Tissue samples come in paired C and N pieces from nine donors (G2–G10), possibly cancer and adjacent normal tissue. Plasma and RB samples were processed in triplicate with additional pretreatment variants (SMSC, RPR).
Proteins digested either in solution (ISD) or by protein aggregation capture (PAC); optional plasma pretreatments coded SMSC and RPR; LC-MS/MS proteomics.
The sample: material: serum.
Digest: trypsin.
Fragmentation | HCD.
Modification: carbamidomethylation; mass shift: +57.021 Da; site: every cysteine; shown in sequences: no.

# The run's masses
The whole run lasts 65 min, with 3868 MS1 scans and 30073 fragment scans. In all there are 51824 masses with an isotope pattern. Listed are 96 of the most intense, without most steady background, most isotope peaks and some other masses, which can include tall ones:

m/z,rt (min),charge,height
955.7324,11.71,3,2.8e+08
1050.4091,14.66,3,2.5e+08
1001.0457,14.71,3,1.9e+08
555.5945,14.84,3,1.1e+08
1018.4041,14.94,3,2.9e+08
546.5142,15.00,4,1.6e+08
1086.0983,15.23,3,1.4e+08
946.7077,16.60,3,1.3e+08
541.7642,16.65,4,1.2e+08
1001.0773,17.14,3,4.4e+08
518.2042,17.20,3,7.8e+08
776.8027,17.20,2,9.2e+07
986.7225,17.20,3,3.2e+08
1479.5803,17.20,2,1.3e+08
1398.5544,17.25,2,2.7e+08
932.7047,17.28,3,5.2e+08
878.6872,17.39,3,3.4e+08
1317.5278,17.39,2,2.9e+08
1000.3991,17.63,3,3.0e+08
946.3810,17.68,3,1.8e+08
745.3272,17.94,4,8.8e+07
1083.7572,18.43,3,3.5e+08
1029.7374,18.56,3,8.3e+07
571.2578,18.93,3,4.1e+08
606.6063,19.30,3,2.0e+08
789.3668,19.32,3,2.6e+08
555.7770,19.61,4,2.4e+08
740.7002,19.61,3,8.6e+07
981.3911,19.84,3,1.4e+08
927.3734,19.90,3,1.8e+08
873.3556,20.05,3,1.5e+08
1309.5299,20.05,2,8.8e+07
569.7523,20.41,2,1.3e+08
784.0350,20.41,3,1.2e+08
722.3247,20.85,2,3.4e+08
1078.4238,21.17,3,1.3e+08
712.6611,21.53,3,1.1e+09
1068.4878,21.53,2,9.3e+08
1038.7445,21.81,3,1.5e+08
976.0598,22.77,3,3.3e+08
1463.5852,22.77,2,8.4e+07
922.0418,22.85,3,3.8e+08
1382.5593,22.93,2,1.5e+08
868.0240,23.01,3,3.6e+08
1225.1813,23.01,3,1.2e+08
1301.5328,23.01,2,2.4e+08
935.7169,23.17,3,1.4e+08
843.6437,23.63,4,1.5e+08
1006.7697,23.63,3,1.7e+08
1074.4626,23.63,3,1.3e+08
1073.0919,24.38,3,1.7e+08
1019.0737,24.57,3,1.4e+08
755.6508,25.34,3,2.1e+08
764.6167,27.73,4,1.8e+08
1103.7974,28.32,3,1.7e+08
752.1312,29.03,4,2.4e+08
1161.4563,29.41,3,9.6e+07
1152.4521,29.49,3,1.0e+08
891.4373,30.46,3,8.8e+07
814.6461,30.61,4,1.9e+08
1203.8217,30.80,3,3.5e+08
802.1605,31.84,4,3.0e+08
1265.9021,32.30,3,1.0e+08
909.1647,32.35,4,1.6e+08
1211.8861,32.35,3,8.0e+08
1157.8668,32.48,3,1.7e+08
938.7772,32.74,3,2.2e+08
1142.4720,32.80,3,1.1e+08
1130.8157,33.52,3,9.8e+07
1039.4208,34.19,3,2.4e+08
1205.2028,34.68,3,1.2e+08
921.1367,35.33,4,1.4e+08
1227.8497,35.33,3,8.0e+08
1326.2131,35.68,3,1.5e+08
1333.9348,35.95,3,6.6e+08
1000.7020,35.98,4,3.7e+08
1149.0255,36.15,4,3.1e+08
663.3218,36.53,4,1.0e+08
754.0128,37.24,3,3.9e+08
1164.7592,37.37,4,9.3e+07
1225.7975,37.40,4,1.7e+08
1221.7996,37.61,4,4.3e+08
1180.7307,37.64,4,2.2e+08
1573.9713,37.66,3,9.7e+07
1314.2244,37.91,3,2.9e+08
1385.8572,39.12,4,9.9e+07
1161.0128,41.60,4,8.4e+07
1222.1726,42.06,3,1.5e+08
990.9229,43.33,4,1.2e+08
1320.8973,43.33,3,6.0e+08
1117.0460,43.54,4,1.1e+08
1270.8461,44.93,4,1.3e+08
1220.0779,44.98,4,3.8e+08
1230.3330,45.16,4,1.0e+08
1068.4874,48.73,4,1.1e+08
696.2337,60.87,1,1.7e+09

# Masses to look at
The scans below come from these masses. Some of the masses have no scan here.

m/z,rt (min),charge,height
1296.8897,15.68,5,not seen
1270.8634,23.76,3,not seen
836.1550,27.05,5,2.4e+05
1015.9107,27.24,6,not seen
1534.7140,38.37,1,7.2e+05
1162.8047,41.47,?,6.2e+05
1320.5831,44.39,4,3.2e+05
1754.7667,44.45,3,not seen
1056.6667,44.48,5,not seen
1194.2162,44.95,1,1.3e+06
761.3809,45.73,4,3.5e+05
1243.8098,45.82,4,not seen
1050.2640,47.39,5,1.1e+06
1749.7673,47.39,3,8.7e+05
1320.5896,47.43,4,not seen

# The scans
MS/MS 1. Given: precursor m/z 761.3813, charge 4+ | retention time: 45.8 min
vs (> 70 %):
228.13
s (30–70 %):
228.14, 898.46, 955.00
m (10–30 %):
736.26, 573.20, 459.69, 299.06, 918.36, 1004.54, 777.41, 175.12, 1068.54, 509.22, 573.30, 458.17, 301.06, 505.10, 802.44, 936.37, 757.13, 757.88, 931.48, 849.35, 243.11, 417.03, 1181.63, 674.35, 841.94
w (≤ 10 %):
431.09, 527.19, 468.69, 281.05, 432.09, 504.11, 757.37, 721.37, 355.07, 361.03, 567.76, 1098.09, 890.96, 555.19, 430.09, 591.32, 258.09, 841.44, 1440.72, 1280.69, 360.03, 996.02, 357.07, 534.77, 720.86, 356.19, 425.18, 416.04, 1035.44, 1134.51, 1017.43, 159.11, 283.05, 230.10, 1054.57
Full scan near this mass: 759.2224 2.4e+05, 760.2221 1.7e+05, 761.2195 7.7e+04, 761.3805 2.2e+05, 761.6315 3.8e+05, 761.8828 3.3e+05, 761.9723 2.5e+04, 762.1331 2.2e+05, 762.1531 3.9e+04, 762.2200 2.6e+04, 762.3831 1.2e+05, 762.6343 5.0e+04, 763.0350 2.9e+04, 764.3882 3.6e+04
Ranking:
* PCAEDYLSVVLNQLCVLHEKTPVSDR	firm, 99%
Peaks accounted for:
175.12: y1
230.10: a2
243.11: int. NQ
258.09: b2
356.19: int. LNQ
458.17: b4
534.77: y9++
555.19: b5-H2O
573.20: b5
573.30: y5
591.32: y10++
674.35: y6
720.86: y12++
721.37: y12++ isotope
736.26: b6
757.13: precursor-NH3++++
757.37: precursor-NH3++++ isotope
777.41: y13++
802.44: y7
841.44: y14++
841.94: y14++ isotope
849.35: b7
898.46: y15++
918.36: b8-H2O
931.48: y8
936.37: b8
955.00: y16++
996.02: y17-NH3++
1004.54: y17++
1017.43: b9-H2O
1035.44: b9
1068.54: y9
1134.51: b10
1181.63: y10
1280.69: y11
1440.72: y12

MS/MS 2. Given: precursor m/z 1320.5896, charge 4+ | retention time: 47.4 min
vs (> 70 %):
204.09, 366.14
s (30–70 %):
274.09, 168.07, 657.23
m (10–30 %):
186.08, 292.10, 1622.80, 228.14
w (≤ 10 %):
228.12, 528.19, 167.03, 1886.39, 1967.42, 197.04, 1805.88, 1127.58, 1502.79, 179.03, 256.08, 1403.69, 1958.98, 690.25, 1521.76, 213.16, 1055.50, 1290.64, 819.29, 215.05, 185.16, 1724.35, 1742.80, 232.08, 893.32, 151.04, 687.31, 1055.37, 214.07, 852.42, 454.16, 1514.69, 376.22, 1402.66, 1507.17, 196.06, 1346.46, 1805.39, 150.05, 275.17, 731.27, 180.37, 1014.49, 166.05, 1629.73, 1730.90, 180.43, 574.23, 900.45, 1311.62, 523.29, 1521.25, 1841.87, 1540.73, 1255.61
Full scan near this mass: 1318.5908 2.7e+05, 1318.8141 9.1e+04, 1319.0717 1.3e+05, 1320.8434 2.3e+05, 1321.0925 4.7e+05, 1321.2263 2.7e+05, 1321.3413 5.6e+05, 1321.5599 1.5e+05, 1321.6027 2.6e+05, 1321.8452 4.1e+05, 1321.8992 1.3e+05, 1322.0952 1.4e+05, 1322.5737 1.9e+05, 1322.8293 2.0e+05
Ranking:
* IVLDPSGSMNIYLVLDGSDSIGASNFTGAK with an N-glycan of about 2238 Da, composition not settled	good, 90%
Peaks accounted for:
168.07: oxonium HexNAc-2H2O
185.16: a2
186.08: oxonium HexNAc-H2O
204.09: oxonium HexNAc
213.16: b2
274.09: oxonium NeuAc-H2O
275.17: y3
292.10: oxonium NeuAc
366.14: oxonium HexHexNAc
376.22: y4
523.29: y5
528.19: oxonium Hex2HexNAc
574.23: int. PSGSMN
657.23: oxonium HexHexNAcNeuAc
852.42: y9
900.45: b9
1014.49: b10
1127.58: b11
1290.64: b12
1311.62: y14
1502.79: b14
1521.25: Y0++
1521.76: Y0++ isotope
1622.80: Y1++
1724.35: Y2++
1730.90: b16
1886.39: Y4++
1967.42: Y5++

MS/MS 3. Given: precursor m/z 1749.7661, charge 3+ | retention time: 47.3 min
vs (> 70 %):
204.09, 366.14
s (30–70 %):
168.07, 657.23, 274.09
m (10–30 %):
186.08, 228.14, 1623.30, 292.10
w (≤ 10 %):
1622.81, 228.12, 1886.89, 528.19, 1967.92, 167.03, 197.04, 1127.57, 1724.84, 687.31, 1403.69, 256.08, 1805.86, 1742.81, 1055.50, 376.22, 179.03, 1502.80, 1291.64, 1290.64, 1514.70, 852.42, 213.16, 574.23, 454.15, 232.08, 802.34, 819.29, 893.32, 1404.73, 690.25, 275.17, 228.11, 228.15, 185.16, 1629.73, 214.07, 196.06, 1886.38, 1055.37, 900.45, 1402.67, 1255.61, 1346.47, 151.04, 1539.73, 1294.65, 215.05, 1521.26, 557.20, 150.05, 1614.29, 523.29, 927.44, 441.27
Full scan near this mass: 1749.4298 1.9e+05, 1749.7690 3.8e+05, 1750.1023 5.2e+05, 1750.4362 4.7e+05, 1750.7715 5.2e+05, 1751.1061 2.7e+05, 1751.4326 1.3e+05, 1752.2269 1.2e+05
Ranking:
* IVLDPSGSMNIYLVLDGSDSIGASN(+2204.77)FTGAK at M+1	good, 90%
Peaks accounted for:
168.07: oxonium HexNAc-2H2O
185.16: a2
186.08: oxonium HexNAc-H2O
204.09: oxonium HexNAc
213.16: b2
274.09: oxonium NeuAc-H2O
275.17: y3
292.10: oxonium NeuAc
366.14: oxonium HexHexNAc
376.22: y4
441.27: b4
523.29: y5
528.19: oxonium Hex2HexNAc
574.23: int. PSGSMN
657.23: oxonium HexHexNAcNeuAc
852.42: y9
900.45: b9
1127.57: b11
1290.64: b12
1291.64: b12 isotope
1502.80: b14
1521.26: Y0++
1539.73: y16
1622.81: Y1++
1623.30: Y1++ isotope
1886.38: Y4++
1886.89: Y4++ isotope

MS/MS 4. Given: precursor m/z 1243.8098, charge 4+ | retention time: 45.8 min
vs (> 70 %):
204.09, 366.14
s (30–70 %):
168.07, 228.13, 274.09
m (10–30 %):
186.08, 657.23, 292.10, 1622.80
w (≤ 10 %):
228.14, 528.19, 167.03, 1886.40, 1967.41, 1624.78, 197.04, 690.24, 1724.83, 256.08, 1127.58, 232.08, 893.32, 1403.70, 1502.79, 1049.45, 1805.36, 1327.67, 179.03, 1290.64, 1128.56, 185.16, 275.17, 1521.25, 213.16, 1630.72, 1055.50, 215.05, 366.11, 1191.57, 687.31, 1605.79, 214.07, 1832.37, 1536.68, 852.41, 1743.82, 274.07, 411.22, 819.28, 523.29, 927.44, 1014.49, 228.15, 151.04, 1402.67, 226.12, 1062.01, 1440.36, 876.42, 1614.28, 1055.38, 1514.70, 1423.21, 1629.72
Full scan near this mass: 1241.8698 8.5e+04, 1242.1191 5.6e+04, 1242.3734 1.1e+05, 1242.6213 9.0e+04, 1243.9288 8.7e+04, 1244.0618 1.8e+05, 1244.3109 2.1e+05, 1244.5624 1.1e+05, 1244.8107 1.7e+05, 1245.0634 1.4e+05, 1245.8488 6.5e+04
Ranking:
* IVLDPSGSMNIYLVLDGSDSIGASNFTGAK plus an N-glycan near 1931 Da; its composition is open	good, 90%
Peaks accounted for:
168.07: oxonium HexNAc-2H2O
185.16: a2
186.08: oxonium HexNAc-H2O
204.09: oxonium HexNAc
213.16: b2
275.17: y3
366.14: oxonium HexHexNAc
523.29: y5
528.19: oxonium Hex2HexNAc
852.41: y9
1014.49: b10
1127.58: b11
1128.56: y22-NH3++
1290.64: b12
1403.70: b13
1502.79: b14
1521.25: Y0++
1622.80: Y1++
1805.36: Y3++
1886.40: Y4++
1967.41: Y5++

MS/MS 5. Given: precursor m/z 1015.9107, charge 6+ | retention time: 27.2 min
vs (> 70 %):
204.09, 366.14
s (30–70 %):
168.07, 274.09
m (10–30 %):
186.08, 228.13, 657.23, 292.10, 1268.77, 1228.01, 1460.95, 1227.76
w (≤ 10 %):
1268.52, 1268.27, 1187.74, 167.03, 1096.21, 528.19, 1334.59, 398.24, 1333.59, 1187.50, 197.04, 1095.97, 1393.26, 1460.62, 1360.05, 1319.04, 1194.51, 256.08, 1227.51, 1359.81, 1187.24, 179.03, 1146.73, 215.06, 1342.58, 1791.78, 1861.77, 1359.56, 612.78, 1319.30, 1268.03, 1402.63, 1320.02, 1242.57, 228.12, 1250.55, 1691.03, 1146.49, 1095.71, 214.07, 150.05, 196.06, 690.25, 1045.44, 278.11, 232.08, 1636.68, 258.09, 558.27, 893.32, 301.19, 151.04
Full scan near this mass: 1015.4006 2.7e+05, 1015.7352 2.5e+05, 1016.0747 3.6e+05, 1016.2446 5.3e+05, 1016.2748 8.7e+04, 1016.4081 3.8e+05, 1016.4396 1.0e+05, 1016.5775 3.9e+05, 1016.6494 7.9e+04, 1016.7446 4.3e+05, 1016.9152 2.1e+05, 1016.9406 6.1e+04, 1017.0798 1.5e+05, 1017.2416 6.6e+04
Ranking:
* YN(+1913.68)SCAPACQVTCQHPEPLACPVQCVEGCHAHCPPGK	good, 90%
Peaks accounted for:
168.07: oxonium HexNAc-2H2O
186.08: oxonium HexNAc-H2O
204.09: oxonium HexNAc
228.13: int. QV
258.09: int. CP
274.09: oxonium NeuAc-H2O
278.11: b2
292.10: oxonium NeuAc
301.19: y3
366.14: oxonium HexHexNAc
398.24: y4
528.19: oxonium Hex2HexNAc
558.27: y5
657.23: oxonium HexHexNAcNeuAc
1095.71: Y1++++
1095.97: Y1++++ isotope
1096.21: Y1++++ 2nd isotope
1146.49: Y2++++
1146.73: Y2++++ isotope
1194.51: y31+++
1227.51: Y4++++
1227.76: Y4++++ isotope
1228.01: Y4++++ 2nd isotope
1250.55: y22++
1268.03: Y5++++
1268.27: Y5++++ isotope
1268.52: Y5++++ 2nd isotope
1268.77: Y5++++ 3rd isotope
1460.62: Y1+++
1460.95: Y1+++ isotope
1636.68: y14

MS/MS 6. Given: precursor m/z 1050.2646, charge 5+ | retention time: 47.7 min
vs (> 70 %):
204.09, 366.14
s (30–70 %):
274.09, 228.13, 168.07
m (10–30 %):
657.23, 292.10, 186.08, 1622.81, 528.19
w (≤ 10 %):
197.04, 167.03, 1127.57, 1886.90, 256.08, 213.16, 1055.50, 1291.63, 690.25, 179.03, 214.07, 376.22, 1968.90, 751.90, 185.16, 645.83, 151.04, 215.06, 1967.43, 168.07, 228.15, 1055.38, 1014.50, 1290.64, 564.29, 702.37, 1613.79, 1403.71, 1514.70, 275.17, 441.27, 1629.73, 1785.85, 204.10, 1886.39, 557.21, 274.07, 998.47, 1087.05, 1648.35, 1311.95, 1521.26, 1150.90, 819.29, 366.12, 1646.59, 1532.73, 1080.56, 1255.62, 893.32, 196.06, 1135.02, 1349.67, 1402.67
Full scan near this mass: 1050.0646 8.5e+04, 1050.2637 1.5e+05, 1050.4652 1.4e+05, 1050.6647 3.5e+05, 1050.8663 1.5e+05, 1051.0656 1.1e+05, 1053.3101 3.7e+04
Ranking:
* IVLDPSGSMNIYLVLDGSDSIGASN(+2204.77)FTGAK at M+1	good, 90%
Peaks accounted for:
168.07: oxonium HexNAc-2H2O
185.16: a2
186.08: oxonium HexNAc-H2O
204.09: oxonium HexNAc
213.16: b2
228.13: int. NI
274.09: oxonium NeuAc-H2O
275.17: y3
292.10: oxonium NeuAc
366.14: oxonium HexHexNAc
376.22: y4
441.27: b4
528.19: oxonium Hex2HexNAc
657.23: oxonium HexHexNAcNeuAc
1014.50: b10
1127.57: b11
1290.64: b12
1291.63: b12 isotope
1311.95: Y5+++
1521.26: Y0++
1622.81: Y1++
1886.39: Y4++
1886.90: Y4++ isotope
1967.43: Y5++

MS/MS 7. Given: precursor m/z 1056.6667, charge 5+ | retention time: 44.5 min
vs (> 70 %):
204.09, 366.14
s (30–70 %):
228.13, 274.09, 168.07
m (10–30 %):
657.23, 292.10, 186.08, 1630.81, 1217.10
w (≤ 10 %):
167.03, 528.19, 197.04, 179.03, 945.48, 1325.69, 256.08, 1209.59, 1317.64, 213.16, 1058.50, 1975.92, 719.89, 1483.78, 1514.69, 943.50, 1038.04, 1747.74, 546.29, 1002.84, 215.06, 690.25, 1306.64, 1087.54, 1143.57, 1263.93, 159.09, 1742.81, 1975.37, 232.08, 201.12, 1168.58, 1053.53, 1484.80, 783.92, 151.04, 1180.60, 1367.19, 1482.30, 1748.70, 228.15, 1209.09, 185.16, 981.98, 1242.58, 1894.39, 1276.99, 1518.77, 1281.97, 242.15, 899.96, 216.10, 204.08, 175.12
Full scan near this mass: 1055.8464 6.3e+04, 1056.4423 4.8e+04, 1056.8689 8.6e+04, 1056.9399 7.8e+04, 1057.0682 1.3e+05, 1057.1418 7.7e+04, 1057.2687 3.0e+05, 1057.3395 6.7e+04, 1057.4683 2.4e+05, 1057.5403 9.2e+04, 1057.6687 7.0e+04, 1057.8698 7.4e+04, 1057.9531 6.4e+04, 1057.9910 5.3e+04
Ranking: none found

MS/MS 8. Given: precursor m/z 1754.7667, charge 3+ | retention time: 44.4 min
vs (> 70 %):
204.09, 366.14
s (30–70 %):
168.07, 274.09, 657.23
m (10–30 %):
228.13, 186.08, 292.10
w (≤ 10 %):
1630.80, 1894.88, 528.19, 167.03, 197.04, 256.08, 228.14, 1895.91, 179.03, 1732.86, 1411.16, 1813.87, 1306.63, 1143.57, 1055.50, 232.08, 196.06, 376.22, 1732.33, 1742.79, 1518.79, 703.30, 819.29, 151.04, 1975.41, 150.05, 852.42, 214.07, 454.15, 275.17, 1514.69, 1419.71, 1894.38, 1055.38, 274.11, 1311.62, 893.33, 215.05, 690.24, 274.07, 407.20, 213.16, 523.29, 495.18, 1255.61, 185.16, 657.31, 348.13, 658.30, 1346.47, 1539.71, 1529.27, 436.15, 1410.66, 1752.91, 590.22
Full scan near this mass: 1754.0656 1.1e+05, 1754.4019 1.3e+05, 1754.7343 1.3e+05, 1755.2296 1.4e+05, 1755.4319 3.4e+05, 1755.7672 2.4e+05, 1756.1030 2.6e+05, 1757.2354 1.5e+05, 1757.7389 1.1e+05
Ranking:
* IVLDPSGSM(+15.99)NIYLVLDGSDSIGASN(+2204.77)FTGAK	good, 90%
Peaks accounted for:
168.07: oxonium HexNAc-2H2O
185.16: a2
186.08: oxonium HexNAc-H2O
204.09: oxonium HexNAc
213.16: b2
274.09: oxonium NeuAc-H2O
275.17: y3
292.10: oxonium NeuAc
366.14: oxonium HexHexNAc
376.22: y4
523.29: y5
528.19: oxonium Hex2HexNAc
590.22: int. PSGSM(+15.99)N
657.23: oxonium HexHexNAcNeuAc
852.42: y9
1143.57: b11
1306.63: b12
1311.62: y14
1419.71: b13
1518.79: b14
1539.71: y16
1630.80: Y1++
1732.33: Y2++
1894.38: Y4++
1975.41: Y5++

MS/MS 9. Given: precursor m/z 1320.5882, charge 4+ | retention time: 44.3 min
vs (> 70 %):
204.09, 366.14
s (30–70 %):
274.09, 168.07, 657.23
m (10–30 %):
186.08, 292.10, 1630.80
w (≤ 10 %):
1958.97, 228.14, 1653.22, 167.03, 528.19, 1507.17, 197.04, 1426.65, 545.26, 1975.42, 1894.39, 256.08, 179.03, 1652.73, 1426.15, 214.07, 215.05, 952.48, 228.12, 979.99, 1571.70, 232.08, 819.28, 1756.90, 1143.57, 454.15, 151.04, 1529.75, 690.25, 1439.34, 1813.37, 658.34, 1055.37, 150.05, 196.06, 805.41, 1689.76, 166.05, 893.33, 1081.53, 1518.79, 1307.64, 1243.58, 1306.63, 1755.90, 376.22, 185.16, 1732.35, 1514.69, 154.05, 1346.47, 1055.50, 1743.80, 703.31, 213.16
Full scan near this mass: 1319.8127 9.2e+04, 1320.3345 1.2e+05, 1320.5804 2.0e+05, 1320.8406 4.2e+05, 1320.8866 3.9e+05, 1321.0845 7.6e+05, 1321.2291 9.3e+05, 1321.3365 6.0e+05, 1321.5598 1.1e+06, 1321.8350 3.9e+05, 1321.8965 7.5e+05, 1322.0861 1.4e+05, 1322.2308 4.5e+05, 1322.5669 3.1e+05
Ranking:
* IVLDPSGSM(+15.99)NIYLVLDGSDSIGASNFTGAK plus an N-glycan near 2222 Da; its composition is open	good, 90%
Peaks accounted for:
168.07: oxonium HexNAc-2H2O
185.16: a2
186.08: oxonium HexNAc-H2O
204.09: oxonium HexNAc
213.16: b2
274.09: oxonium NeuAc-H2O
292.10: oxonium NeuAc
366.14: oxonium HexHexNAc
376.22: y4
528.19: oxonium Hex2HexNAc
657.23: oxonium HexHexNAcNeuAc
1143.57: b11
1306.63: b12
1307.64: b12 isotope
1426.65: y15
1518.79: b14
1630.80: Y1++
1732.35: Y2++
1813.37: Y3++
1894.39: Y4++
1975.42: Y5++

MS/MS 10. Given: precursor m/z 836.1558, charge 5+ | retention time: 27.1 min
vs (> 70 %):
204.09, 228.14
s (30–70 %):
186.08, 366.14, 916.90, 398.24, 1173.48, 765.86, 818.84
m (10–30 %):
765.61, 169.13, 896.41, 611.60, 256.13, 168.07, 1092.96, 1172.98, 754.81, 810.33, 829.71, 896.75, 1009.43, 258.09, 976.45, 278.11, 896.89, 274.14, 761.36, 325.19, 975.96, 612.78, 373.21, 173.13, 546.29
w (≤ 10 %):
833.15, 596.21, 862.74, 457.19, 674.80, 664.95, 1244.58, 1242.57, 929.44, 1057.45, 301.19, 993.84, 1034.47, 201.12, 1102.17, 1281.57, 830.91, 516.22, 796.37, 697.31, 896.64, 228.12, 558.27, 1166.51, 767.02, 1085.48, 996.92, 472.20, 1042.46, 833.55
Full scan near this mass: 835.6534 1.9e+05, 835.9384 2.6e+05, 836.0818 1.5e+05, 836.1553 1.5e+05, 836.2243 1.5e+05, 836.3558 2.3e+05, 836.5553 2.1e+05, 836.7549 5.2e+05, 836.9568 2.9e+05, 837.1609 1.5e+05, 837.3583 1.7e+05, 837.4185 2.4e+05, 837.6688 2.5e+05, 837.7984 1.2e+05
Ranking:
* YNSCAPACQVTCQHPEPLACPVQCVEGCHAHCPPGK	good, 90%
Peaks accounted for:
256.13: y7+++
278.11: b2
301.19: y3
325.19: int. PVQ
398.24: y4
457.19: int. PACQ
558.27: y5
596.21: b5
611.60: y16+++
664.95: y17+++
674.80: y12++
754.81: y13++
810.33: y14-NH3++
818.84: y14++
916.90: y16++
996.92: y17++
1009.43: y26+++
1042.46: y27+++
1057.45: b18++
1092.96: b19++
1172.98: b20++
1173.48: b20++ isotope

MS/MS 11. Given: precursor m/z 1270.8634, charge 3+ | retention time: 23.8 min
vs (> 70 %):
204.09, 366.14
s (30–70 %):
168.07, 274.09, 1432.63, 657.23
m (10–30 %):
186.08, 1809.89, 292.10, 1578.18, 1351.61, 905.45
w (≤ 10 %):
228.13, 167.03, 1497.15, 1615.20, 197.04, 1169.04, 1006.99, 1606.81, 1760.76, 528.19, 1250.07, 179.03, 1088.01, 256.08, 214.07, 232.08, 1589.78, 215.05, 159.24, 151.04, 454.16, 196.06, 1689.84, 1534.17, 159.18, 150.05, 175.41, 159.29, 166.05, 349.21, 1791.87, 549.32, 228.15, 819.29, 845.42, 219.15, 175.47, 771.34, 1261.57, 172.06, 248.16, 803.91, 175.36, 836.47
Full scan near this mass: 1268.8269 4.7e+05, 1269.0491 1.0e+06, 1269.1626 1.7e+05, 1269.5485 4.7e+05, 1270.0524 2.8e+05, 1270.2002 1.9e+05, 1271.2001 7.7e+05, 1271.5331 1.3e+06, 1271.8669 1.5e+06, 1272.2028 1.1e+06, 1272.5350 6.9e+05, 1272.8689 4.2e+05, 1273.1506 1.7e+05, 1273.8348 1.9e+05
Ranking: no reliable match

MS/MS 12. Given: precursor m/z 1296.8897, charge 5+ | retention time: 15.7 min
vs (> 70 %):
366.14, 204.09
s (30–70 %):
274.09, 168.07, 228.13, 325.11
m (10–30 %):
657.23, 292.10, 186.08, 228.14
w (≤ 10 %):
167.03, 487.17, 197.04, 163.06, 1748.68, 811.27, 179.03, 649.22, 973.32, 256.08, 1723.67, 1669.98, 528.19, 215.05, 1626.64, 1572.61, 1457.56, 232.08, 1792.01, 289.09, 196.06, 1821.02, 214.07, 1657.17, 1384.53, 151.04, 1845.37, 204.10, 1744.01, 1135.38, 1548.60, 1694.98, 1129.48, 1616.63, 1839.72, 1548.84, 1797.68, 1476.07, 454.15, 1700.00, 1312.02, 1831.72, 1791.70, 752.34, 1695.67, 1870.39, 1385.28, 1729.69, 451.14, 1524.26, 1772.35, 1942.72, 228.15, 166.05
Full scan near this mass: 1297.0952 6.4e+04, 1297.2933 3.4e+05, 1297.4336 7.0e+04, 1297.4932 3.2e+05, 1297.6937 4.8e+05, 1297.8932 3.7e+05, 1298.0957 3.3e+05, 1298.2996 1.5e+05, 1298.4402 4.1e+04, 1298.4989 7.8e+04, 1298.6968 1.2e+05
Ranking: unknown

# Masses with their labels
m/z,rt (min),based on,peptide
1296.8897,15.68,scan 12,unknown
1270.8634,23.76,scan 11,unknown
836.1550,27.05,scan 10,YNSCAPACQVTCQHPEPLACPVQCVEGCHAHCPPGK
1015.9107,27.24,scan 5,YN(+1913.68)SCAPACQVTCQHPEPLACPVQCVEGCHAHCPPGK
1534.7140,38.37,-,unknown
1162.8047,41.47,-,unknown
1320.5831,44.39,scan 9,IVLDPSGSM(+15.99)NIYLVLDGSDSIGASNFTGAK plus an N-glycan near 2222 Da; its composition is open
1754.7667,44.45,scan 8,IVLDPSGSM(+15.99)NIYLVLDGSDSIGASN(+2204.77)FTGAK
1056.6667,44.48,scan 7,unknown
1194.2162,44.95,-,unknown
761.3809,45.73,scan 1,PCAEDYLSVVLNQLCVLHEKTPVSDR
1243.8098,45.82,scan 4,IVLDPSGSMNIYLVLDGSDSIGASNFTGAK carrying about 1931 Da of N-glycan of unsettled composition
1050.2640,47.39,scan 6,IVLDPSGSMNIYLVLDGSDSIGASN(+2204.77)FTGAK at M+1
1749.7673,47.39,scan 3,IVLDPSGSMNIYLVLDGSDSIGASN(+2204.77)FTGAK at M+1
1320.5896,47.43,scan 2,IVLDPSGSMNIYLVLDGSDSIGASNFTGAK carrying about 2238 Da of N-glycan of unsettled composition